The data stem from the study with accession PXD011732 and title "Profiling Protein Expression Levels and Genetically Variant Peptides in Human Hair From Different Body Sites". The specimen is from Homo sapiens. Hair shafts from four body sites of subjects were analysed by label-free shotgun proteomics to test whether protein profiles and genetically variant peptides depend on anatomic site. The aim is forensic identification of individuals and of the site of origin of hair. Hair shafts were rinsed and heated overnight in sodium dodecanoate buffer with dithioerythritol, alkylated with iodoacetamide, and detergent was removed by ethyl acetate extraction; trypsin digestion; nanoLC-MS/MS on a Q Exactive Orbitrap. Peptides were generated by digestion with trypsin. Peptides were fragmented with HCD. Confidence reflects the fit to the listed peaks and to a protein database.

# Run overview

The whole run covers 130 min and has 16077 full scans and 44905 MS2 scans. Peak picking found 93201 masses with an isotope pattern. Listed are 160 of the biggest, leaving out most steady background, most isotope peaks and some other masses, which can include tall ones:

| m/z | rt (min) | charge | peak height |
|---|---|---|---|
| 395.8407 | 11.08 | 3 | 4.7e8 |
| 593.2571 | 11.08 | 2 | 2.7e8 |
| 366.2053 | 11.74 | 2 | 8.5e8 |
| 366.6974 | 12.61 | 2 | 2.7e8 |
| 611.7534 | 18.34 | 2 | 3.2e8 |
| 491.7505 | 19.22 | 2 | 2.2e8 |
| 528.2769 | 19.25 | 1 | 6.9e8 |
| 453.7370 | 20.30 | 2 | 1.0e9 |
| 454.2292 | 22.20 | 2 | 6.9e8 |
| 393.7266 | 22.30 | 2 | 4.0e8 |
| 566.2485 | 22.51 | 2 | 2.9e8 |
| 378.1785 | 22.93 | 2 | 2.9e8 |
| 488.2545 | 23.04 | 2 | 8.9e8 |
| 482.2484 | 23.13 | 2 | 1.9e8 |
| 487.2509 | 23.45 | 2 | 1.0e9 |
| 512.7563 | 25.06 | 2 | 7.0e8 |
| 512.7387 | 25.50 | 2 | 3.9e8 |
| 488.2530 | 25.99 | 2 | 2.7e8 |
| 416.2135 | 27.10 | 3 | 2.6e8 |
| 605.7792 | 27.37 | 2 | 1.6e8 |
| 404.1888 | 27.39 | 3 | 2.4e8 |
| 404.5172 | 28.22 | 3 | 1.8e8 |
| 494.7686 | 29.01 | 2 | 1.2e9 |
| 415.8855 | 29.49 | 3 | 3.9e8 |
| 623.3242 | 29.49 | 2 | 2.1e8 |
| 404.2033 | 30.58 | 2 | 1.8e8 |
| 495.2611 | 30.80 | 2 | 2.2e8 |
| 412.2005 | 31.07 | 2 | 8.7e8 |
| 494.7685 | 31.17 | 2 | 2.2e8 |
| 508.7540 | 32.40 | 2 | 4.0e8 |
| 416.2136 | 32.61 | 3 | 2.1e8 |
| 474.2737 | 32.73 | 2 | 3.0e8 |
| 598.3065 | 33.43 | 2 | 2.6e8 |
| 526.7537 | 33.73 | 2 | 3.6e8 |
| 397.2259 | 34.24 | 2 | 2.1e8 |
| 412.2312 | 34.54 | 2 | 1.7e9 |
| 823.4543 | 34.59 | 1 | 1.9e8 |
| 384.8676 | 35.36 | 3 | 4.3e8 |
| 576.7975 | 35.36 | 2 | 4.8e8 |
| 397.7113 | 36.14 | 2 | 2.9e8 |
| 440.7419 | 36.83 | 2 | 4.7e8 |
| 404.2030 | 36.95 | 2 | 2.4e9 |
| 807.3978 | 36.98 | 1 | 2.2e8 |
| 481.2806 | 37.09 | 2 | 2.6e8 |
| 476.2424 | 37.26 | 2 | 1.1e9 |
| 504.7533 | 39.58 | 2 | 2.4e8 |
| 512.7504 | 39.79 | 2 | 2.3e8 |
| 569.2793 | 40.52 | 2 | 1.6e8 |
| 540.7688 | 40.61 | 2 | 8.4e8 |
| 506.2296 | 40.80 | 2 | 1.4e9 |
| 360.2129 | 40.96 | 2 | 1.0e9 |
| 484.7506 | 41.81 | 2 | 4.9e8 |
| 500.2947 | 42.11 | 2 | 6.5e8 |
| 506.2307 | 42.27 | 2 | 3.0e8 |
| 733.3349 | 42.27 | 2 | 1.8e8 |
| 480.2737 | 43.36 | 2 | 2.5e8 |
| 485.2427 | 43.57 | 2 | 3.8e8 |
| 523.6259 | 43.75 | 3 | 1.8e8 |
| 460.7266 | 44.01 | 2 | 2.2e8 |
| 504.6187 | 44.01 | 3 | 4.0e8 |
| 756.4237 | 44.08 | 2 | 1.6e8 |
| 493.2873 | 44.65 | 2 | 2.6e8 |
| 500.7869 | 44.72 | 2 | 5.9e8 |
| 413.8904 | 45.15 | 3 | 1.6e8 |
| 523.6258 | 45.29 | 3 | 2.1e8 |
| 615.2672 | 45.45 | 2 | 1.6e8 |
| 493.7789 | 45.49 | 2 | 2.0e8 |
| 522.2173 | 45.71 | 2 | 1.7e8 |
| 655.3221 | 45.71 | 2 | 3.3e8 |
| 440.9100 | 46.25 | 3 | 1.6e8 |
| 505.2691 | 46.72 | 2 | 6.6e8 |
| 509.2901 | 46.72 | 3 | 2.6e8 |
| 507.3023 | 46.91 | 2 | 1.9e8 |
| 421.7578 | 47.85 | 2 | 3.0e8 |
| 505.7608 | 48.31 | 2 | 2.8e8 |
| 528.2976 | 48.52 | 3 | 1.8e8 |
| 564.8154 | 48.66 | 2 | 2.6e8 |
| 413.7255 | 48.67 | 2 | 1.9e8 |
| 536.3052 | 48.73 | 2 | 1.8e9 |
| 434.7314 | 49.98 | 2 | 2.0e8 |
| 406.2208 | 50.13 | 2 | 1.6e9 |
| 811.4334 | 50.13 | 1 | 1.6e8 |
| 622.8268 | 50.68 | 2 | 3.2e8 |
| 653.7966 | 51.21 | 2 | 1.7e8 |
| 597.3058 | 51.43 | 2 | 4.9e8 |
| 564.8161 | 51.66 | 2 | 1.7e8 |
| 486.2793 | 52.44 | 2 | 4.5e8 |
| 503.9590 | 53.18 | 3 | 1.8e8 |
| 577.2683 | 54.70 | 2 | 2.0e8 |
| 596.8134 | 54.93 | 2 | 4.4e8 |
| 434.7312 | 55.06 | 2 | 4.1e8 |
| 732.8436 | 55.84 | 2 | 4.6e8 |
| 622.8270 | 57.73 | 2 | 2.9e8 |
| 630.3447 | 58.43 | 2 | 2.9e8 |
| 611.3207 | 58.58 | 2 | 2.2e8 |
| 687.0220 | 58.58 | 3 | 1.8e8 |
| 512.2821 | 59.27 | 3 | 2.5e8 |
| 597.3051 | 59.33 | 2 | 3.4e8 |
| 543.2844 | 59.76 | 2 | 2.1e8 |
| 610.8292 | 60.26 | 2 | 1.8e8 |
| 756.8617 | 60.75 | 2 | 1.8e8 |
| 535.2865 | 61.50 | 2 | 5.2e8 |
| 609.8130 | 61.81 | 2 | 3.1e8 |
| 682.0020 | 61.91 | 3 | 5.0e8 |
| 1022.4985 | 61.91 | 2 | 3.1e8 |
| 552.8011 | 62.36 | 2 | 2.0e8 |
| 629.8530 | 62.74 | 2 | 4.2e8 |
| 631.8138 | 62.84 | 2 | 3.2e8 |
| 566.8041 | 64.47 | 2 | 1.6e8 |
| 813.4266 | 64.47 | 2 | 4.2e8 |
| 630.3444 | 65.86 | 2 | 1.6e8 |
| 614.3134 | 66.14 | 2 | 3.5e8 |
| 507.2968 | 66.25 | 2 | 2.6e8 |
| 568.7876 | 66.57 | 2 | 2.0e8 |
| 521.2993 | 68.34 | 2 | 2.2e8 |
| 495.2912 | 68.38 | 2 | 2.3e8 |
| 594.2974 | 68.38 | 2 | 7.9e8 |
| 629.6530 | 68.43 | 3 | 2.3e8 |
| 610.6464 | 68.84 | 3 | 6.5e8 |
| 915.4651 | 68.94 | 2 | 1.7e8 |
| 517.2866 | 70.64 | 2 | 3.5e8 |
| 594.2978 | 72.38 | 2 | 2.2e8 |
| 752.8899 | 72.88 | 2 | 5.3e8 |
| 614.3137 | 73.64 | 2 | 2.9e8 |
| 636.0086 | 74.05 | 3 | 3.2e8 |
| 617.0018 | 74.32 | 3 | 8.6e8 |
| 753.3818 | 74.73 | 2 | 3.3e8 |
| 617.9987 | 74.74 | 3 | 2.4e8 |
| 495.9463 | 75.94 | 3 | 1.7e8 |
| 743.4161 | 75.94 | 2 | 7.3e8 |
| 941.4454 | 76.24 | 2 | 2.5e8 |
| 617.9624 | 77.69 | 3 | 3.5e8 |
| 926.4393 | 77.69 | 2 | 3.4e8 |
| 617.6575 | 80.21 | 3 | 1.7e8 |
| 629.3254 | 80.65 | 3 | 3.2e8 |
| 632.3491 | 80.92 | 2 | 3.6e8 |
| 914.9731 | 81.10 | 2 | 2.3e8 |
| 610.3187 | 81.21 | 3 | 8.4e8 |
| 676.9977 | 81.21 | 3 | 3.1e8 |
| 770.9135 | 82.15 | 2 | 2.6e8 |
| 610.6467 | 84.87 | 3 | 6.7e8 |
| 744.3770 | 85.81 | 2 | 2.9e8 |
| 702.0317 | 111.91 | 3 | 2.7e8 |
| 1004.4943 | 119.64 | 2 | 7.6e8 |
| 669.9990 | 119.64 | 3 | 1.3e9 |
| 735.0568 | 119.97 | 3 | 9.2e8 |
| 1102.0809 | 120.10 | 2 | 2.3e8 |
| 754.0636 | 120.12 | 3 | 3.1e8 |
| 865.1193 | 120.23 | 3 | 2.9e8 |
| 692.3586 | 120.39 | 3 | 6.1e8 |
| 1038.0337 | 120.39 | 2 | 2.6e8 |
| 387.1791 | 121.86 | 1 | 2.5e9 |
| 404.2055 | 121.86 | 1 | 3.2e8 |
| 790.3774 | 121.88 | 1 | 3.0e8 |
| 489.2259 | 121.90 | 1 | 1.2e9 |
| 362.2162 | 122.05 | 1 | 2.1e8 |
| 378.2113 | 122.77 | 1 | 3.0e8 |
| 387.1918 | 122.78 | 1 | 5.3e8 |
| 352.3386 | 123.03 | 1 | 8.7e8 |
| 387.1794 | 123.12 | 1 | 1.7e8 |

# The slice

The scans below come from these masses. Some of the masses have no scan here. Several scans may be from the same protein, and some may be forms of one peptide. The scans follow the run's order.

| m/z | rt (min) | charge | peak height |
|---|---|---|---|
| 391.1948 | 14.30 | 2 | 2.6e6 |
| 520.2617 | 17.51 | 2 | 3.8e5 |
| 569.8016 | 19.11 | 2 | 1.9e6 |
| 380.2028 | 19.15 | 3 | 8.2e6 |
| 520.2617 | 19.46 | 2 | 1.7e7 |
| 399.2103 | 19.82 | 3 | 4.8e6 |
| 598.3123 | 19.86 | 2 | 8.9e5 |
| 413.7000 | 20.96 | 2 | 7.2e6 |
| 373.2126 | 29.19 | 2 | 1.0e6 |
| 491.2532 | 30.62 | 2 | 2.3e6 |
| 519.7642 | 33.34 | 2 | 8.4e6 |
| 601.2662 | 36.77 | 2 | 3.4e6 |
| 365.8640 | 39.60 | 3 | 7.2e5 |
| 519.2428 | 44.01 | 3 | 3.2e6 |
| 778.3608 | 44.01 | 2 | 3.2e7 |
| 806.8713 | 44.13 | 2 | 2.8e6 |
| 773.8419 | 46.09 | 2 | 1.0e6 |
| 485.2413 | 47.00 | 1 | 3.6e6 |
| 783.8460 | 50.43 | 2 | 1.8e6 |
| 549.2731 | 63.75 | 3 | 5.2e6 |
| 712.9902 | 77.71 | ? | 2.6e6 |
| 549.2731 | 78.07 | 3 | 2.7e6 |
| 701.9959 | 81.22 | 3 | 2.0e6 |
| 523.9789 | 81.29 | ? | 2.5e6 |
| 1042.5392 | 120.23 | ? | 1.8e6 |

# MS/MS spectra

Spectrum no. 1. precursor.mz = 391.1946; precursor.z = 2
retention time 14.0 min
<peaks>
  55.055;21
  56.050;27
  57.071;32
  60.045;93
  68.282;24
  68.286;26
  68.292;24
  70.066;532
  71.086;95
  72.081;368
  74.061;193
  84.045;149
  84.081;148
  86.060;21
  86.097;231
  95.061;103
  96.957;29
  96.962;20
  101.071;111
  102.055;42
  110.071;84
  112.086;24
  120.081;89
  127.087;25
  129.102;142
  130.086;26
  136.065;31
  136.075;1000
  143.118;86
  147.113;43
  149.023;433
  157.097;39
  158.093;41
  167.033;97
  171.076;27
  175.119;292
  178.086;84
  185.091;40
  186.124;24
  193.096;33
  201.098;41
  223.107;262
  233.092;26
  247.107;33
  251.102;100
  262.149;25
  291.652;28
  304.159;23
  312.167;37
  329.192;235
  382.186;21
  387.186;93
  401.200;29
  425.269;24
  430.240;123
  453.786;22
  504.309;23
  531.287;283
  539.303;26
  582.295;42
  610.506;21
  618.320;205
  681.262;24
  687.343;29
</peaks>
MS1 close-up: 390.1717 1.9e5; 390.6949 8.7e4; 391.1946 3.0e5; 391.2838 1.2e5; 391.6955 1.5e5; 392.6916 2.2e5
Fragment annotation: y1 +R 175.119; y3 +PG 329.192; y4 +T 430.240; y5 +T 531.287; y6 +S 618.320; b2 +YS 251.102; y1-NH3 158.093; y3-NH3 312.167; b2-H2O 233.092; a2 223.107; parent-H2O++ 382.186; int STTP 387.186; imm(S) 60.045; imm(P) 70.066; imm(T) 74.061; imm(R-NH3) 112.086; imm(Y) 136.075
Proposed peptide: YSTTPGR [0.98]
From: Keratin, type II cuticular Hb5 (KRT85, P78386) (or a close relative)

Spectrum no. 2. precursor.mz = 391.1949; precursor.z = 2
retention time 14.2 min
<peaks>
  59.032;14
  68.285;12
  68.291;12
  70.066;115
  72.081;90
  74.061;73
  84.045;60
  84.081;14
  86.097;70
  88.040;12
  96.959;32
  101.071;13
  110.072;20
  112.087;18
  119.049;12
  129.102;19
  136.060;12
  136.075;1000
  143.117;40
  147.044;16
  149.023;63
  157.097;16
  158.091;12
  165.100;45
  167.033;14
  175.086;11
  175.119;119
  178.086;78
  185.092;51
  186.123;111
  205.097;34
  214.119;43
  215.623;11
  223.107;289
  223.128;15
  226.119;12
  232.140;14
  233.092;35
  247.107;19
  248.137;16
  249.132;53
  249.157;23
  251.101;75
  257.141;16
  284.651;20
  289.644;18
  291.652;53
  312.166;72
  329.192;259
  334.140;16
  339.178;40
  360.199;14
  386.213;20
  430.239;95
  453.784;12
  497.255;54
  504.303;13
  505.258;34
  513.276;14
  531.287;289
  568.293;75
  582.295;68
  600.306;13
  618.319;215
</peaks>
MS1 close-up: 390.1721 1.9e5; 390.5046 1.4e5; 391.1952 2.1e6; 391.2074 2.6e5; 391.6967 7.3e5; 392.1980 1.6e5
The same precursor as scan 1 and at about the same time. The peaks in common include scan 1's b2, y1, y3, y4, y5 and y6.
Fragment annotation: y1 +R 175.119; y2 +G 232.140; y3 +P 329.192; y4 +T 430.239; y4++ 215.623; y5 +T 531.287; y6 +S 618.319; b2 +YS 251.101; y1-NH3 158.091; y3-NH3 312.166; y5-H2O 513.276; y5-H2O++ 257.141; y6-H2O 600.306; b2-H2O 233.092; b3-H2O 334.140; a2 223.107; imm(P) 70.066; imm(T) 74.061; imm(R-NH3) 112.087; imm(Y) 136.075
Proposed peptide: YSTTPGR [0.99]
From: Keratin, type II cuticular Hb5 (KRT85, P78386) (or a close relative)

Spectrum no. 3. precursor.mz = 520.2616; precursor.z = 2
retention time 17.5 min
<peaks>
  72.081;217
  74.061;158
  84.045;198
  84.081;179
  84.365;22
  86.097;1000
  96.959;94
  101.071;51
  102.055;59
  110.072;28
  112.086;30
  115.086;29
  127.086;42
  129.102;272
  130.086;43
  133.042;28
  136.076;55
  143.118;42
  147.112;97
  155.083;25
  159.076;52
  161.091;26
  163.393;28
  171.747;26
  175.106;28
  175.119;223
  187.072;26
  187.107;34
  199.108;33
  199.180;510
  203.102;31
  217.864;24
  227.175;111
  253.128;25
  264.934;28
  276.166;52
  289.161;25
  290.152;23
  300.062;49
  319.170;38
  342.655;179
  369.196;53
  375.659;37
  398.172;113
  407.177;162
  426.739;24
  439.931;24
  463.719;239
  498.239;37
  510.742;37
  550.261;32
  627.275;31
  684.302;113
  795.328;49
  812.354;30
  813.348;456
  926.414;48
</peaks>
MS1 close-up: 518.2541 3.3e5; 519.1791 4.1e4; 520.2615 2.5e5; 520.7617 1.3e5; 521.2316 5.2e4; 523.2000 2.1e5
Fragment annotation: y1 +R 175.119; y2 +H[Carbamidomethyl] 369.196; y3 +E 498.239; y4 +E 627.275; y5 +G 684.302; y5++ 342.655; y6 +E 813.348; y6++ 407.177; y7++ +L 463.719; b2 +LL 227.175; y6-H2O 795.328; y6-H2O++ 398.172; a2 199.180; int EG-CO 159.076; int EG 187.072; imm(E-H2O) 84.045; imm(L/I) 86.097; imm(E) 102.055; imm(H) 110.072; imm(R-NH3) 112.086
Proposed peptide: LLEGEEH[Carbamidomethyl]R [0.75]
From: Keratin, type II cuticular Hb5 (KRT85, P78386) (or a close relative), if the peptide is right

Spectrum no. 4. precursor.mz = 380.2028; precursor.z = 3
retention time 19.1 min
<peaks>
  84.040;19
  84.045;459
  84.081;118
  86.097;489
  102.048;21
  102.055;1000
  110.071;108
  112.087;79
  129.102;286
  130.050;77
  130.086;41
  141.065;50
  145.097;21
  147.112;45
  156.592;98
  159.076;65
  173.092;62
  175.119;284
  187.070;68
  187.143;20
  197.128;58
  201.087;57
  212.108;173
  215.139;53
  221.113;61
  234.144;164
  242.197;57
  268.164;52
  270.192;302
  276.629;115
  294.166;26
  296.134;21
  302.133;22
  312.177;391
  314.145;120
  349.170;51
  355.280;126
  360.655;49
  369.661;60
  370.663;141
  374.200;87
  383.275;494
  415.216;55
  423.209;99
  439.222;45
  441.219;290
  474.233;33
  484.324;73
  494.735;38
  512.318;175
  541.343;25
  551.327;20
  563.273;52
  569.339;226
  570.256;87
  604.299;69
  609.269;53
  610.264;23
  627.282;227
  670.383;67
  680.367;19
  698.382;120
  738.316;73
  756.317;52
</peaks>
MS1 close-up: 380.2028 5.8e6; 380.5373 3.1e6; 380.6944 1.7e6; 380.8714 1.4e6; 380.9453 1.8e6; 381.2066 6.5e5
Fragment annotation: y1 +R 175.119; y2 +H 312.177; y2++ 156.592; y3 +E 441.219; y3++ 221.113; y4 +E 570.256; y5 +G 627.282; y5++ 314.145; b2 +RL 270.192; b3 +L 383.275; b4 +E 512.318; b5 +G 569.339; b6 +E 698.382; y2-H2O 294.166; y3-H2O 423.209; y3-H2O++ 212.108; y4-H2O++ 276.629; y5-H2O 609.269; y6-H2O 738.316; y6-H2O++ 369.661; b5-H2O 551.327; b6-H2O 680.367; b8-NH3++ 474.233; a2 242.197; a3 355.280; a4 484.324; a5 541.343; a6 670.383; parent-H2O+++ 374.200; int EG-CO 159.076; int EG 187.070; imm(E-H2O) 84.045; imm(L/I) 86.097; imm(E) 102.055; imm(H) 110.071; imm(R-NH3) 112.087
Proposed peptide: RLLEGEEHR [0.99]
From: Keratin, type II cuticular Hb5 (KRT85, P78386) (or a close relative)

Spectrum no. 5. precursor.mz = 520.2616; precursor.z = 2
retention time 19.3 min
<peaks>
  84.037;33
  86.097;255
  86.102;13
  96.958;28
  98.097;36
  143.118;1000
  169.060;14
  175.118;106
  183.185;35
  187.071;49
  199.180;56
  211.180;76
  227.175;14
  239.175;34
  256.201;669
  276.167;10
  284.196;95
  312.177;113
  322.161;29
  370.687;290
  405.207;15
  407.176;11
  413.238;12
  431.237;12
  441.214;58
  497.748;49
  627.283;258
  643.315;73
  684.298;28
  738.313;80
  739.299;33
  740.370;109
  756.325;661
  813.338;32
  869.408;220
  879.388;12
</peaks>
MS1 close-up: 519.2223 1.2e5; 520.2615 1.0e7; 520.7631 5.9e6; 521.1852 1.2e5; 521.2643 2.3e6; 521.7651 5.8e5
Relative to scan 4, the neutral mass is about 99.08 Da lighter. The peaks in common include scan 4's y1, y2 and y5. Moved by the same mass: that scan's b3 to 284.196 (b2 here), b4 to 413.238 (b3 here).
Fragment annotation: y1 +R 175.118; y2 +H 312.177; y5 +GEE 627.283; y6 +E 756.325; y7 +L 869.408; b2 +[Carbamidomethyl]-LL 284.196; b3 +E 413.238; y6-H2O 738.313; y6-NH3 739.299; a1 143.118; a2 256.201; int EG-H2O 169.060; int EG 187.071; imm(L/I) 86.097
Proposed peptide: [Carbamidomethyl]-LLEGEEHR [0.75]
From: Keratin, type II cuticular Hb5 (KRT85, P78386) (or a close relative), if the peptide is right

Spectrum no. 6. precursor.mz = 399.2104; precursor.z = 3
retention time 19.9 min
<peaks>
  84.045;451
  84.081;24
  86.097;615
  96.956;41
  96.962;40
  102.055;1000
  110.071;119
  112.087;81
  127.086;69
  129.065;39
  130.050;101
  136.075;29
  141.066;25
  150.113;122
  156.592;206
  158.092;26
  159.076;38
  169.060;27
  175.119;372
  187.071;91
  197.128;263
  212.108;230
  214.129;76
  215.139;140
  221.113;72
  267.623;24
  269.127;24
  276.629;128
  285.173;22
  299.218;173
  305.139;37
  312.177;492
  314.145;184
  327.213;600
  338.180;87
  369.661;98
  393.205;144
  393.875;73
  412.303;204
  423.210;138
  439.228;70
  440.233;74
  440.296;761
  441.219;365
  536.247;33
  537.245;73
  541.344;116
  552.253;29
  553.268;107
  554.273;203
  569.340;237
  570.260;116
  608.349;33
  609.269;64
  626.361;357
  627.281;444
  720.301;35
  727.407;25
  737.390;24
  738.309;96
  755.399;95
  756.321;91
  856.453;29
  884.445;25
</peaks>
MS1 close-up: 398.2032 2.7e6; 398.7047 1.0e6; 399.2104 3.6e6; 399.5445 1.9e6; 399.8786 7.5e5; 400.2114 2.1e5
Relative to scan 4, the neutral mass is about 57.02 Da heavier. Shared peaks include that scan's y1, y2, y2++, y3, y3++, y4, y5 and y5++. Moved by the same mass: scan 4's b2 to 327.213, b3 to 440.296, b4 to 569.340, b5 to 626.361, b6 to 755.399.
Fragment annotation: y1 +R 175.119; y2 +H 312.177; y2++ 156.592; y3 +E 441.219; y3++ 221.113; y4 +E 570.260; y5 +G 627.281; y5++ 314.145; y6 +E 756.321; b1 +[Carbamidomethyl]-R 214.129; b2 +L 327.213; b3 +L 440.296; b4 +E 569.340; b4++ 285.173; b5 +G 626.361; b6 +E 755.399; b7 +E 884.445; y1-NH3 158.092; y3-H2O 423.210; y3-H2O++ 212.108; y4-H2O 552.253; y4-H2O++ 276.629; y5-H2O 609.269; y5-H2O++ 305.139; y6-H2O 738.309; y6-H2O++ 369.661; b5-H2O 608.349; b6-H2O 737.390; a2 299.218; a3 412.303; a4 541.344; a6 727.407; a7 856.453; parent-H2O+++ 393.205; int EG-CO 159.076; int EG-H2O 169.060; int EG 187.071; imm(E-H2O) 84.045; imm(L/I) 86.097; imm(E) 102.055; imm(H) 110.071; imm(R-NH3) 112.087
Proposed peptide: [Carbamidomethyl]-RLLEGEEHR [0.90]
From: Keratin, type II cuticular Hb5 (KRT85, P78386) (or a close relative)

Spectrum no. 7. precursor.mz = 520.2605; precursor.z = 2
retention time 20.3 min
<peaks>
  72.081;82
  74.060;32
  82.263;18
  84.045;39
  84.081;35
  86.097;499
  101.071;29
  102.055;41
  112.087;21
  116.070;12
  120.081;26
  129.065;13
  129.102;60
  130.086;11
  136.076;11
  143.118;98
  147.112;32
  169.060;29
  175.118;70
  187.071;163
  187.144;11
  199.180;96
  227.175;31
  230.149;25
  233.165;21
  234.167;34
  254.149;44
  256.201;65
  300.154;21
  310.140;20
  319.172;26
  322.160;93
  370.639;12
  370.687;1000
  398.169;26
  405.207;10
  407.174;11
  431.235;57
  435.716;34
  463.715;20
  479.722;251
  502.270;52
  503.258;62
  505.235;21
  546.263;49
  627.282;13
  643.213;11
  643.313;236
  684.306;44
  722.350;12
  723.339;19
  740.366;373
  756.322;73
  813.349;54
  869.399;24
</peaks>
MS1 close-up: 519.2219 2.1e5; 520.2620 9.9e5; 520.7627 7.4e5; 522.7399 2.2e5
Fragment annotation: y1 +R 175.118; y3 +QQ 431.235; y4 +D 546.263; y5 +P 643.313; y5++ 322.160; y6 +P 740.366; y6++ 370.687; b2 +EG 187.071; b3 +I 300.154; y6-H2O 722.350; y6-NH3 723.339; b2-H2O 169.060; a1 102.055; int PPD 310.140; imm(E-H2O) 84.045; imm(L/I) 86.097; imm(Q) 101.071; imm(R-NH3) 112.087
Proposed peptide: EGIPPDQQR [0.90]
From: Ubiquitin-ribosomal protein eL40 fusion protein (UBA52, P62987) (or a close relative)

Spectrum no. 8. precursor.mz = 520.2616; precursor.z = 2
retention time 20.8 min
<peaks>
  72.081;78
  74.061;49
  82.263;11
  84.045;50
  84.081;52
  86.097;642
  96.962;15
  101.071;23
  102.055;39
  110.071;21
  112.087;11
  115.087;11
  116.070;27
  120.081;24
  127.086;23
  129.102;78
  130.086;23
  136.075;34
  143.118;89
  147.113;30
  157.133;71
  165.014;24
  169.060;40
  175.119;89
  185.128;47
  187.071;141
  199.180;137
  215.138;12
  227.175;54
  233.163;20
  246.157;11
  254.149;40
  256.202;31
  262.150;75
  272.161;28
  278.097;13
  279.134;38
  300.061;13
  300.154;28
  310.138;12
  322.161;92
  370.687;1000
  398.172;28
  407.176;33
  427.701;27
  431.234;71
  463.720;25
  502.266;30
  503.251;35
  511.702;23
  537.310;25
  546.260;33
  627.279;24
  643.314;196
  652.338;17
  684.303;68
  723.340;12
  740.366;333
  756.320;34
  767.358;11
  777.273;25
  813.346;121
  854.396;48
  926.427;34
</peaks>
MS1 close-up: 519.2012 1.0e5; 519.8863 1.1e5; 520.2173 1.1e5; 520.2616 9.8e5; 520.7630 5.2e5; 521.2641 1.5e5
The same precursor as scan 7. The peaks in common include scan 7's b3, y1, y3, y4, y5, y5++, y6 and y6++.
Fragment annotation: y1 +R 175.119; y3 +QQ 431.234; y4 +D 546.260; y5 +P 643.314; y5++ 322.161; y6 +P 740.366; y6++ 370.687; b2 +EG 187.071; b3 +I 300.154; y6-NH3 723.340; b2-H2O 169.060; a1 102.055; a3 272.161; int PPD 310.138; imm(E-H2O) 84.045; imm(L/I) 86.097; imm(Q) 101.071; imm(R-NH3) 112.087
Proposed peptide: EGIPPDQQR [0.90]
From: Ubiquitin-ribosomal protein eL40 fusion protein (UBA52, P62987) (or a close relative)

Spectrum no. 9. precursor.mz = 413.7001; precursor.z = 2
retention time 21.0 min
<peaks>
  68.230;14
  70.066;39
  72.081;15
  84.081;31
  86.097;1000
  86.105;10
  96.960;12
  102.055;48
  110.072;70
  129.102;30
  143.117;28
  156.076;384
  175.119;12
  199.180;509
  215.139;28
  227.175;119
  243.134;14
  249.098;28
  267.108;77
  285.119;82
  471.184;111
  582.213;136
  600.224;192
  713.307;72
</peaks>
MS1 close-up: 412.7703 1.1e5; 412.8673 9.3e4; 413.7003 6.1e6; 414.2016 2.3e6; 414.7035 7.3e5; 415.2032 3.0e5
Fragment annotation: y1 +H 156.076; y2 +E 285.119; y4 +GE 471.184; y5 +E 600.224; y6 +L 713.307; b2 +LL 227.175; y2-H2O 267.108; y5-H2O 582.213; a2 199.180; int LE-CO 215.139; int LE 243.134; imm(L/I) 86.097; imm(E) 102.055; imm(H) 110.072
Proposed peptide: LLEGEEH [0.99]
From: Keratin, type II cuticular Hb5 (KRT85, P78386) (or a close relative)

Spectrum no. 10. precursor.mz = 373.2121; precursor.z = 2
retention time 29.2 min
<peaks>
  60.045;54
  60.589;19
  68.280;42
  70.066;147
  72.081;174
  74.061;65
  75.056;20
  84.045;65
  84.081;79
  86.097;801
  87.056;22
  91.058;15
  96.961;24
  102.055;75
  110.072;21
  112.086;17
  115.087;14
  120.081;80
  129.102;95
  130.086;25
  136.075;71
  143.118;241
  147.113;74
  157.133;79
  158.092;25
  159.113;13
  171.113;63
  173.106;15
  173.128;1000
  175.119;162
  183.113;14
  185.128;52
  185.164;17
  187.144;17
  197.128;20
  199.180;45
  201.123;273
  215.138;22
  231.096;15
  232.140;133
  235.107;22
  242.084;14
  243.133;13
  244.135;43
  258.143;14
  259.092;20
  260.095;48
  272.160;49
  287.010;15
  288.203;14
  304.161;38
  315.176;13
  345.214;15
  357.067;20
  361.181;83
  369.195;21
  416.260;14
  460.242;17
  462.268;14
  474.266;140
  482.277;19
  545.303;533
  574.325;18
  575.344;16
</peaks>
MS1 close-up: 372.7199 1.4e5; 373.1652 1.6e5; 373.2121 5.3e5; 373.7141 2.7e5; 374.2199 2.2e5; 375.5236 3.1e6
Fragment annotation: y1 +R 175.119; y2 +L 288.203; y4 +GE 474.266; y5 +A 545.303; b2 +TV 201.123; b3 +A 272.160; y1-NH3 158.092; b2-H2O 183.113; a1 74.061; a2 173.128; int VA-CO 143.118; int VA 171.113; int EL-CO 215.138; int EL 243.133; imm(V) 72.081; imm(E-H2O) 84.045; imm(L/I) 86.097; imm(E) 102.055; imm(R-NH3) 112.086
Proposed peptide: TVAGELR [0.45] / SLAIEGR [0.10]
Different peptides fit this precursor.

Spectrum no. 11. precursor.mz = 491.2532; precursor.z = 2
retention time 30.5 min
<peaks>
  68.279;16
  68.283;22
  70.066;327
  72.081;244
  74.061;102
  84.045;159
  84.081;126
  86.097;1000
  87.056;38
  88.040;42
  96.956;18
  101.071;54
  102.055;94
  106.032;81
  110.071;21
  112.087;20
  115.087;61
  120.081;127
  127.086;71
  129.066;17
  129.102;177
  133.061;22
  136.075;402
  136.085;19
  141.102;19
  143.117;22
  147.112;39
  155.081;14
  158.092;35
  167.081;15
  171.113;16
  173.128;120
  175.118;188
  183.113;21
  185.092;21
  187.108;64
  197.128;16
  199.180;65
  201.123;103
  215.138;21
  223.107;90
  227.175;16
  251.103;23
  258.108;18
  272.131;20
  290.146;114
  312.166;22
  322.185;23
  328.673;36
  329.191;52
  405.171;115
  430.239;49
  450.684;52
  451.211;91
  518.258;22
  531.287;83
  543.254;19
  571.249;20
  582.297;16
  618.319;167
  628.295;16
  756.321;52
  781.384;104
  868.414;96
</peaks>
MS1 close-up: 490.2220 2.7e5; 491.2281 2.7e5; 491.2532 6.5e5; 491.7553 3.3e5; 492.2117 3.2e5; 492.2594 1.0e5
Compared with scan 2, the neutral mass is about 200.12 Da heavier. The peaks in common include scan 2's y1, y3, y4, y5 and y6.
Fragment annotation: y1 +R 175.118; y3 +PG 329.191; y4 +T 430.239; y5 +T 531.287; y6 +S 618.319; y7 +Y 781.384; y8 +S 868.414; b2 +LS 201.123; y1-NH3 158.092; y3-NH3 312.166; b2-H2O 183.113; a2 173.128; int PG-CO 127.086; int PG 155.081; int SY-CO 223.107; int SY 251.103; imm(P) 70.066; imm(T) 74.061; imm(L/I) 86.097; imm(R-NH3) 112.087; imm(Y) 136.075
Proposed peptide: LSYSTTPGR [0.99]
From: Keratin, type II cuticular Hb5 (KRT85, P78386) (or a close relative)

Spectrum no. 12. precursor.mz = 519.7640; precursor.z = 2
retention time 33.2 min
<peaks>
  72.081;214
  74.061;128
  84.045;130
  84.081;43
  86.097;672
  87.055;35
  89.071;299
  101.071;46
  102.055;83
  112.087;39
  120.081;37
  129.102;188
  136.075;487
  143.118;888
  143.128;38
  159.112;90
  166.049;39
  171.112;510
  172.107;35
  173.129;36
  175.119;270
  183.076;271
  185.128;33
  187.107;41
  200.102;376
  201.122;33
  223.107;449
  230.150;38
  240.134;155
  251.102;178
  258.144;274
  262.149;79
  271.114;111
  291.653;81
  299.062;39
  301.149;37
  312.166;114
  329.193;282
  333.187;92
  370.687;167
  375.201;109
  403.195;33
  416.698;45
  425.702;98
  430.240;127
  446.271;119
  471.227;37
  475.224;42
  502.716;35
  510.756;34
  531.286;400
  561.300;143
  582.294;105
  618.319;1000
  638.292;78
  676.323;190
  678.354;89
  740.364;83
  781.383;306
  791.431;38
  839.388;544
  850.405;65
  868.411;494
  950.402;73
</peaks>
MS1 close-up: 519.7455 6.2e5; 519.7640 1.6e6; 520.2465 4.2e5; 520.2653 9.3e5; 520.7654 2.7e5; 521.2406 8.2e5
Compared with scan 11, this peptide measures about 57.02 Da heavier. The peaks in common include scan 11's y1, y3, y4, y5, y6, y7 and y8. Moved by the same mass: scan 11's b2 to 258.144 (b3 here).
Fragment annotation: y1 +R 175.119; y3 +PG 329.193; y4 +T 430.240; y5 +T 531.286; y6 +S 618.319; y7 +Y 781.383; y8 +S 868.411; b2 +GL 171.112; b3 +S 258.144; y3-NH3 312.166; y6-NH3++ 301.149; y8-H2O 850.405; y8-H2O++ 425.702; b3-H2O 240.134; b4-H2O 403.195; a2 143.118; a3 230.150; parent-H2O++ 510.756; int LS-CO 173.129; int LS 201.122; int SY-CO 223.107; int SY 251.102; imm(T) 74.061; imm(L/I) 86.097; imm(R-NH3) 112.087; imm(Y) 136.075
Proposed peptide: GLSYSTTPGR [0.99]
From: Keratin, type II cuticular Hb5 (KRT85, P78386) (or a close relative)

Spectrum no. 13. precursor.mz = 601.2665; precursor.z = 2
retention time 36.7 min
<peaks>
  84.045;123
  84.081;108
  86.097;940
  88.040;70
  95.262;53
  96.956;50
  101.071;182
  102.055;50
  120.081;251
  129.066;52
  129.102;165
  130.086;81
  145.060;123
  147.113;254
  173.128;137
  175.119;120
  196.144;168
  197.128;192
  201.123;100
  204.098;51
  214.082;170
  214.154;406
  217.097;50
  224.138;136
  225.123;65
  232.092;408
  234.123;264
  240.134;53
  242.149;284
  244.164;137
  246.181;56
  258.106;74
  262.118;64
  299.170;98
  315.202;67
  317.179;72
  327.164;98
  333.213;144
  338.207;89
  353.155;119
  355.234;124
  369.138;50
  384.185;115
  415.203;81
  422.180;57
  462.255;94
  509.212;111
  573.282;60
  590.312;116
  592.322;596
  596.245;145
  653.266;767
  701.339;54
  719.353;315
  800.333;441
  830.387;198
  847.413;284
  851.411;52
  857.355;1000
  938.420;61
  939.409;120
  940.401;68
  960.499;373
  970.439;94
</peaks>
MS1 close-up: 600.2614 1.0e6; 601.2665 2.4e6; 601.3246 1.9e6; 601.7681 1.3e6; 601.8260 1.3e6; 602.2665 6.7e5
Fragment annotation: y1 +R 175.119; y3 +SC[Carbamidomethyl] 422.180; y4 +S 509.212; y5 +S 596.245; y6 +G 653.266; y7 +F 800.333; y8 +G 857.355; y9 +L 970.439; b2 +SG 145.060; b3 +S 232.092; b3-H2O 214.082; b4-H2O 327.164; b5-H2O 384.185; a3 204.098; int SL-CO 173.128; int SL 201.123; int GFG 262.118; imm(L/I) 86.097; imm(F) 120.081
Proposed peptide: SGSLGFGSSSC[Carbamidomethyl]R [0.99]
From: Keratin-associated protein 13-2 (KRTAP13-2, Q52LG2) (or a close relative)

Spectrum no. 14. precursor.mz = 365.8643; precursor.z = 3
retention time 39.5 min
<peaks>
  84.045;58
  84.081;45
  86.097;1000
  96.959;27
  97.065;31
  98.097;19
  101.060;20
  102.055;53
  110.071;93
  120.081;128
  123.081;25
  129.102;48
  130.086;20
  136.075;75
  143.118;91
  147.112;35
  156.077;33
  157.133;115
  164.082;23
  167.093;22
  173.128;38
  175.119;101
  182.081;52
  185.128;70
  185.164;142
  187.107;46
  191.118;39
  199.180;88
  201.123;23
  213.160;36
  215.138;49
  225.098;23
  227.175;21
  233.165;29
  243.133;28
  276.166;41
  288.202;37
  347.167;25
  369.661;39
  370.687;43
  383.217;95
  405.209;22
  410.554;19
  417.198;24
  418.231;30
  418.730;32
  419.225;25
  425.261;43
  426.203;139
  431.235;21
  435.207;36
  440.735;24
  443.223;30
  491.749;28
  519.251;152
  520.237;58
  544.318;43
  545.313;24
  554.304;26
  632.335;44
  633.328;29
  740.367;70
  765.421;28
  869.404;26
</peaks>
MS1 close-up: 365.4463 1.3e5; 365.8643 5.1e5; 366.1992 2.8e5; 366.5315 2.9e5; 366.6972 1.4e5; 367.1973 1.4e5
Against scan 9, the neutral mass is about 269.19 Da heavier. The peaks in common include that scan's b2. Shifted by that mass: that scan's y1 to 425.261 (y3 here), y2 to 554.304 (y4 here), y4 to 740.367 (y6 here), y5 to 869.404 (y7 here).
Fragment annotation: y2 +RL 288.202; y3 +H 425.261; y4 +E 554.304; y6 +GE 740.367; y6++ 370.687; y7 +E 869.404; y7++ 435.207; y8++ +L 491.749; b2 +LL 227.175; y7-H2O++ 426.203; a2 199.180; int LE-CO 215.138; int LE 243.133; imm(E-H2O) 84.045; imm(L/I) 86.097; imm(E) 102.055; imm(H) 110.071
Proposed peptide: LLEGEEHRL [0.85]
From: Keratin, type II cuticular Hb5 (KRT85, P78386) (or a close relative)

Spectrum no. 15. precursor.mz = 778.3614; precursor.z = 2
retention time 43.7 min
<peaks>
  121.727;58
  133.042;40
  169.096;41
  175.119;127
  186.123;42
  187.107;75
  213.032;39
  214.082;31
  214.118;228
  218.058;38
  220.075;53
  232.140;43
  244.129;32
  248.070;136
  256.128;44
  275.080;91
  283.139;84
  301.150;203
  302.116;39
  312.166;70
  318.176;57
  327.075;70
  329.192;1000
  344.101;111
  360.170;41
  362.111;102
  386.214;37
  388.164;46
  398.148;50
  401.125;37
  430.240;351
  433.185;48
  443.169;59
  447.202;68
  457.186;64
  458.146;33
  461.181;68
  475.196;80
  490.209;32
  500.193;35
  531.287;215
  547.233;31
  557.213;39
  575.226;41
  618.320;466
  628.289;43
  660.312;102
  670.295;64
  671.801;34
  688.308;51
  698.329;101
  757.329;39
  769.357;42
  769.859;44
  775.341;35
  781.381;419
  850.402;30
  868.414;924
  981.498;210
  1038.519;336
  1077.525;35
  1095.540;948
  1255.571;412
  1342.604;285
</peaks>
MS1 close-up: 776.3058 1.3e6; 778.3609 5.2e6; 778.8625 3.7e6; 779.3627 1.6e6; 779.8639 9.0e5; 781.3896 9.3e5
Relative to scan 12, the neutral mass is about 517.19 Da heavier. Shared peaks include scan 12's y1, y3, y4, y5, y6, y7 and y8. Moved by the same mass: that scan's b2 to 688.308 (b8 here), b3 to 775.341 (b9 here).
Fragment annotation: y1 +R 175.119; y2 +G 232.140; y3 +P 329.192; y4 +T 430.240; y5 +T 531.287; y6 +S 618.320; y7 +Y 781.381; y8 +S 868.414; y9 +L 981.498; y10 +G 1038.519; y11 +G 1095.540; y12 +C[Carbamidomethyl] 1255.571; y12++ 628.289; y13 +S 1342.604; y13++ 671.801; b3 +GGV 214.118; b4 +S 301.150; b5 +C[Carbamidomethyl] 461.181; b7 +GG 575.226; b8 +L 688.308; b9 +S 775.341; y3-NH3 312.166; y8-H2O 850.402; y11-H2O 1077.525; b4-H2O 283.139; b5-H2O 443.169; b6-H2O 500.193; b7-H2O 557.213; b8-H2O 670.295; b9-H2O 757.329; a3 186.123; a5 433.185; a8 660.312; parent-H2O++ 769.357; int VS-H2O 169.096; int VS 187.107; int C[Carbamidomethyl]G 218.058; int SC[Carbamidomethyl]-CO 220.075; int GVS 244.129; int SC[Carbamidomethyl] 248.070; int TPG 256.128; int C[Carbamidomethyl]GG 275.080; int SC[Carbamidomethyl]GG 362.111; int C[Carbamidomethyl]GGL 388.164; imm(C(cam)) 133.042; parent-H2O++ M+1 769.859
Proposed peptide: GGVSC[Carbamidomethyl]GGLSYSTTPGR [0.99]
From: Keratin, type II cuticular Hb5 (KRT85, P78386) (or a close relative)

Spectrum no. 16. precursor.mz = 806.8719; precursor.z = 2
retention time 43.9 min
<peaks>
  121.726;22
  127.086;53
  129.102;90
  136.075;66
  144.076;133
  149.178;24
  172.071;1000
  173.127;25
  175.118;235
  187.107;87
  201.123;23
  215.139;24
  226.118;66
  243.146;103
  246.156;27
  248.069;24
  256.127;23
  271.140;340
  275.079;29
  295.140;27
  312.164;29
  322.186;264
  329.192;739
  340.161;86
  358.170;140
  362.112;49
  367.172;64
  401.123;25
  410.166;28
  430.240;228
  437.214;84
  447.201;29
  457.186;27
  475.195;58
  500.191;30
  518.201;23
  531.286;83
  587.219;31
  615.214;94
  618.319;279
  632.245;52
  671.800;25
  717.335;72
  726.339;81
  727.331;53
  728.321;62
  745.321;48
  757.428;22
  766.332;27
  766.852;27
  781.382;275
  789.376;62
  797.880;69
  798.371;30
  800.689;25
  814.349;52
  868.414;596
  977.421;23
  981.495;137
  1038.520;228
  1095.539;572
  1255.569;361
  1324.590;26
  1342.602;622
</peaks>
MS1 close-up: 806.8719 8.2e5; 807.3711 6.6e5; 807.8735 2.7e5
Compared with scan 15, this peptide measures about 57.02 Da heavier. Recurring here: that scan's y7, y8, y9, y10, y11, y12, y13 and y13++. Shifted by that mass: scan 15's b3 to 271.140, b4 to 358.170, b5 to 518.201, b7 to 632.245, b8 to 745.321.
Fragment annotation: y1 +R 175.118; y3 +PG 329.192; y4 +T 430.240; y5 +T 531.286; y6 +S 618.319; y7 +Y 781.382; y8 +S 868.414; y9 +L 981.495; y10 +G 1038.520; y11 +G 1095.539; y12 +C[Carbamidomethyl] 1255.569; y13 +S 1342.602; y13++ 671.800; b2 +[Carbamidomethyl]-GG 172.071; b3 +V 271.140; b4 +S 358.170; b5 +C[Carbamidomethyl] 518.201; b7 +GG 632.245; b8 +L 745.321; y3-NH3 312.164; y13-H2O 1324.590; b4-H2O 340.161; b5-H2O 500.191; b9-H2O 814.349; a2 144.076; a3 243.146; a8 717.335; int LS-CO 173.127; int VS 187.107; int LS 201.123; int SC[Carbamidomethyl] 248.069; int TPG 256.127; int C[Carbamidomethyl]GG 275.079; int SC[Carbamidomethyl]GG 362.112; imm(Y) 136.075
Proposed peptide: [Carbamidomethyl]-GGVSC[Carbamidomethyl]GGLSYSTTPGR [0.70]
From: Keratin, type II cuticular Hb5 (KRT85, P78386) (or a close relative), if the peptide is right

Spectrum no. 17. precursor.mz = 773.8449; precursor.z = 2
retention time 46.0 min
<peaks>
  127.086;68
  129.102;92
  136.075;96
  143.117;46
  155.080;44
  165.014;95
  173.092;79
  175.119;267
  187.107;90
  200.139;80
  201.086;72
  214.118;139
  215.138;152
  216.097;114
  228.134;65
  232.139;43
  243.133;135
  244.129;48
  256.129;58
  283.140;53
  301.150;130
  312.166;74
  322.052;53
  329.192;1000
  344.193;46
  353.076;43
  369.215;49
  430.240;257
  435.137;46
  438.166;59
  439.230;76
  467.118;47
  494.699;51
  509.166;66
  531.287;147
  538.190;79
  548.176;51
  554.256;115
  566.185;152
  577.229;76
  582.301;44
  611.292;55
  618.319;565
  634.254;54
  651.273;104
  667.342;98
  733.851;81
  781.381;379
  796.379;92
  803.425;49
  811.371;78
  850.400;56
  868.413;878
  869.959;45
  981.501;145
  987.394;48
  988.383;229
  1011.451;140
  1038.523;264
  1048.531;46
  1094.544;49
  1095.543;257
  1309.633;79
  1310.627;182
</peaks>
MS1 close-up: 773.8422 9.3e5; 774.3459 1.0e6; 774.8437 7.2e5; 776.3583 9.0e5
Against scan 15, the neutral mass is about 9.03 Da lighter. Recurring here: that scan's y4, y5, y6, y7, y8, y9, y10 and y11. Moved by the same mass: that scan's b7 to 566.185.
Fragment annotation: y1 +R 175.119; y2 +G 232.139; y3 +P 329.192; y4 +T 430.240; y5 +T 531.287; y6 +S 618.319; y7 +Y 781.381; y8 +S 868.413; y9 +L 981.501; y10 +G 1038.523; y11 +G 1095.543; b3 +GGV 214.118; b4 +S 301.150; b6 +C[Trioxidation]G 509.166; b7 +G 566.185; y3-NH3 312.166; y8-H2O 850.400; b4-H2O 283.140; b7-H2O 548.176; a7 538.190; int PG-CO 127.086; int PG 155.080; int VS 187.107; int GGL 228.134; int GVS 244.129; int TPG 256.129; int SC[Trioxidation]GG 353.076; imm(Y) 136.075
Proposed peptide: GGVSC[Trioxidation]GGLSYSTTPGR [0.90]
From: Keratin, type II cuticular Hb5 (KRT85, P78386) (or a close relative)

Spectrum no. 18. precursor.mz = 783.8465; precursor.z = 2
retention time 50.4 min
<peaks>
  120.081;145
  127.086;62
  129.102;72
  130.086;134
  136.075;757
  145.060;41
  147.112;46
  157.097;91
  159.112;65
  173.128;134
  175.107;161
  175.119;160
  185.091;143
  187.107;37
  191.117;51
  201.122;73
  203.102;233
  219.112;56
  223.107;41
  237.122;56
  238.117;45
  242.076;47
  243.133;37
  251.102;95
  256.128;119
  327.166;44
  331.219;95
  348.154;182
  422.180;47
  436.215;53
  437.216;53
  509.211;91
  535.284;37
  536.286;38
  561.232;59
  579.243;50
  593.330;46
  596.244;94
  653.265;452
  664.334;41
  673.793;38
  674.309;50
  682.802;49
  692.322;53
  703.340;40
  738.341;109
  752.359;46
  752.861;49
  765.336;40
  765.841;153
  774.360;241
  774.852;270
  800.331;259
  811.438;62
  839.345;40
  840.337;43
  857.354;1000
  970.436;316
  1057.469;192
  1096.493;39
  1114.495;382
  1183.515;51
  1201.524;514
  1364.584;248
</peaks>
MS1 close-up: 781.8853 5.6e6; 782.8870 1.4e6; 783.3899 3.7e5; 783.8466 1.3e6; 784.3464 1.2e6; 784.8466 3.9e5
Against scan 13, the neutral mass is about 365.16 Da heavier. Shared peaks include that scan's y1, y3, y4, y5, y6, y7, y8 and y9.
Fragment annotation: y1 +R 175.119; y3 +SC[Carbamidomethyl] 422.180; y4 +S 509.211; y5 +S 596.244; y6 +G 653.265; y7 +F 800.331; y8 +G 857.354; y9 +L 970.436; y10 +S 1057.469; y11 +G 1114.495; y12 +S 1201.524; y13 +Y 1364.584; y13++ 682.802; b2 +TT 203.102; y8-H2O 839.345; y12-H2O 1183.515; y13-H2O++ 673.793; b2-H2O 185.091; b3-H2O 348.154; b6-H2O 579.243; b7-H2O 692.322; a2 175.107; int SG 145.060; int SL-CO 173.128; int SL 201.122; int YS-CO 223.107; int YS 251.102; imm(F) 120.081; imm(Y) 136.075
Proposed peptide: TTYSGSLGFGSSSC[Carbamidomethyl]R [0.99]
From: Keratin-associated protein 13-2 (KRTAP13-2, Q52LG2) (or a close relative)

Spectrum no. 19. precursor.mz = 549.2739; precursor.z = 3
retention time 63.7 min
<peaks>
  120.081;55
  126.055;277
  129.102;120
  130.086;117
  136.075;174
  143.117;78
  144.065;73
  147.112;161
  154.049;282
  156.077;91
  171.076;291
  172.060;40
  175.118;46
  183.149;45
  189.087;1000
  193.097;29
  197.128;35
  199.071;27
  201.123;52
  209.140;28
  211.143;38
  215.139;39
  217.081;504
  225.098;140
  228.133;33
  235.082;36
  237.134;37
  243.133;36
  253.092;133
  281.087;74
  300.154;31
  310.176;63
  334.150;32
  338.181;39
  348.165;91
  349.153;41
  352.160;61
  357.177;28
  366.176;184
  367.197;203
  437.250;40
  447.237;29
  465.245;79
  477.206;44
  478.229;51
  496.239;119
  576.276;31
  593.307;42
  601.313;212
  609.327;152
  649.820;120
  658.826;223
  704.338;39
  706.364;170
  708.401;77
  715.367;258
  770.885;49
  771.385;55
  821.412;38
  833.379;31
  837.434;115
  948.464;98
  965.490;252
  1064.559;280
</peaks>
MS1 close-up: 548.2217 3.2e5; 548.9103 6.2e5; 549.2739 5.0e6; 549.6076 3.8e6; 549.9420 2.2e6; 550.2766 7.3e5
Fragment annotation: y1 +K 147.112; y2 +Y 310.176; y3 +G 367.197; y4 +E 496.239; y5 +L 609.327; y7 +EV 837.434; y8 +Q 965.490; y9 +V 1064.559; y10++ +H 601.313; y11++ +D 658.826; y12++ +L 715.367; b2 +SE 217.081; y1-H2O 129.102; y1-NH3 130.086; y4-H2O 478.229; y8-NH3 948.464; y11-H2O++ 649.820; y12-H2O++ 706.364; y13-H2O++ 770.885; b2-H2O 199.071; a2 189.087; int HV-CO 209.140; int EL-CO 215.139; int DH-CO 225.098; int VQ 228.133; int HV 237.134; int EL 243.133; int DH 253.092; int LEG 300.154; int DHV 352.160; int VQE 357.177; int LDH 366.176; int LDHV 465.245; imm(Y) 136.075; y13-H2O++ M+1 771.385
Proposed peptide: SELDHVQEVLEGYK [0.99]

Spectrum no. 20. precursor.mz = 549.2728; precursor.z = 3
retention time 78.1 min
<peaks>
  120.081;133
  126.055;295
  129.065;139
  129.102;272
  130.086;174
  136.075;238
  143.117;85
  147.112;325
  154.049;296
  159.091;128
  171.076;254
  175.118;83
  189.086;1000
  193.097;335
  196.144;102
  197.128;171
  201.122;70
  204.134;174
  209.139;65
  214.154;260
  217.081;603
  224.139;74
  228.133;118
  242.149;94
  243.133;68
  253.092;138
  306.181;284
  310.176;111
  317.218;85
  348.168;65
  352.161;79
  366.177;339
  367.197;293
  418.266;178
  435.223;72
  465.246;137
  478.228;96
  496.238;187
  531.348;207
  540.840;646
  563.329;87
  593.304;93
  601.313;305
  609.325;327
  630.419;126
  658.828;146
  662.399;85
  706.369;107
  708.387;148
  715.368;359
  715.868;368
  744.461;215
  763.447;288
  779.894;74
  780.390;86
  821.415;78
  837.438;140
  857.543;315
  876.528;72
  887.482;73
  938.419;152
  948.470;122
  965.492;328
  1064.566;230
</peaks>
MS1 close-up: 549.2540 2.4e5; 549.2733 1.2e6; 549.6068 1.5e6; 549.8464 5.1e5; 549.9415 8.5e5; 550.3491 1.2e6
Same precursor as scan 19, but 14 min later. The peaks in common include that scan's y4, y5, y7, y8, y9, y10++, y11++ and y12++.
Fragment annotation: y1 +K 147.112; y2 +Y 310.176; y3 +G 367.197; y4 +E 496.238; y5 +L 609.325; y6 +V 708.387; y7 +E 837.438; y8 +Q 965.492; y9 +V 1064.566; y10++ +H 601.313; y11++ +D 658.828; y12++ +L 715.368; y13++ +E 779.894; b2 +SE 217.081; b8 938.419; y1-H2O 129.102; y1-NH3 130.086; y4-H2O 478.228; y8-NH3 948.470; y12-H2O++ 706.369; a2 189.086; int VQ 228.133; int EL 243.133; int DH 253.092; int DHV 352.161; int LDH 366.177; int LDHV 465.246; imm(Y) 136.075; y12++ M+1 715.868; y13++ M+1 780.390
Proposed peptide: SELDHVQEVLEGYK [0.99]

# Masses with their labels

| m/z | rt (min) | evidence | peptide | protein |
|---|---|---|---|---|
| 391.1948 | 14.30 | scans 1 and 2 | YSTTPGR | KRT85 (or a close relative) |
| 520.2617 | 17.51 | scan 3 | LLEGEEH[Carbamidomethyl]R (uncertain) | KRT85 (or a close relative), if the peptide is right |
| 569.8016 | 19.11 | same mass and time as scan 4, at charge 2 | RLLEGEEHR | KRT85 (or a close relative) |
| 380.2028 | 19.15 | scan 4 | RLLEGEEHR | KRT85 (or a close relative) |
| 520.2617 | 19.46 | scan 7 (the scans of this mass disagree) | EGIPPDQQR | UBA52 (or a close relative) |
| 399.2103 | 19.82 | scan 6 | [Carbamidomethyl]-RLLEGEEHR | KRT85 (or a close relative) |
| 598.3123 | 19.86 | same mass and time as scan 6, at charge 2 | [Carbamidomethyl]-RLLEGEEHR | KRT85 (or a close relative) |
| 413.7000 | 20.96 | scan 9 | LLEGEEH | KRT85 (or a close relative) |
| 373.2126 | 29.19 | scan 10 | TVAGELR (only a guess) | - |
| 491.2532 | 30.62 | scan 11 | LSYSTTPGR | KRT85 (or a close relative) |
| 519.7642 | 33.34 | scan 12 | GLSYSTTPGR | KRT85 (or a close relative) |
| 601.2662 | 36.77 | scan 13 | SGSLGFGSSSC[Carbamidomethyl]R | KRTAP13-2 (or a close relative) |
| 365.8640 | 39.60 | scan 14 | LLEGEEHRL | KRT85 (or a close relative) |
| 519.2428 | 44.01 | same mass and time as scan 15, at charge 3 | GGVSC[Carbamidomethyl]GGLSYSTTPGR | KRT85 (or a close relative) |
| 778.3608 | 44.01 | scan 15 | GGVSC[Carbamidomethyl]GGLSYSTTPGR | KRT85 (or a close relative) |
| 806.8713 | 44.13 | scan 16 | [Carbamidomethyl]-GGVSC[Carbamidomethyl]GGLSYSTTPGR (uncertain) | KRT85 (or a close relative), if the peptide is right |
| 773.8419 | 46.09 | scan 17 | GGVSC[Trioxidation]GGLSYSTTPGR | KRT85 (or a close relative) |
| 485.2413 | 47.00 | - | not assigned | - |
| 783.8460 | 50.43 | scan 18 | TTYSGSLGFGSSSC[Carbamidomethyl]R | KRTAP13-2 (or a close relative) |
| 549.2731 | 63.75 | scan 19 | SELDHVQEVLEGYK | - |
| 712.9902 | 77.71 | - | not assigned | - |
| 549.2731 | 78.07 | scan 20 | SELDHVQEVLEGYK | - |
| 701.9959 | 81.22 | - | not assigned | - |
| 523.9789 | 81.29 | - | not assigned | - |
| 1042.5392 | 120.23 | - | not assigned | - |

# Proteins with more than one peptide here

- Scans 1, 2, 4, 6, 9, 11, 12, 14, 15 and 17: 7 peptides of Keratin, type II cuticular Hb5 (KRT85, P78386). These scans cover residues 425-434 and 450-465 of its 507 residues. 3 of the peptides could also come from a close relative. Scans 3, 5 and 16 may belong here too.
- Scans 13 and 18: 2 peptides of Keratin-associated protein 13-2 (KRTAP13-2, Q52LG2). These scans cover residues 94-108 of its 175 residues. Each could also come from a close relative.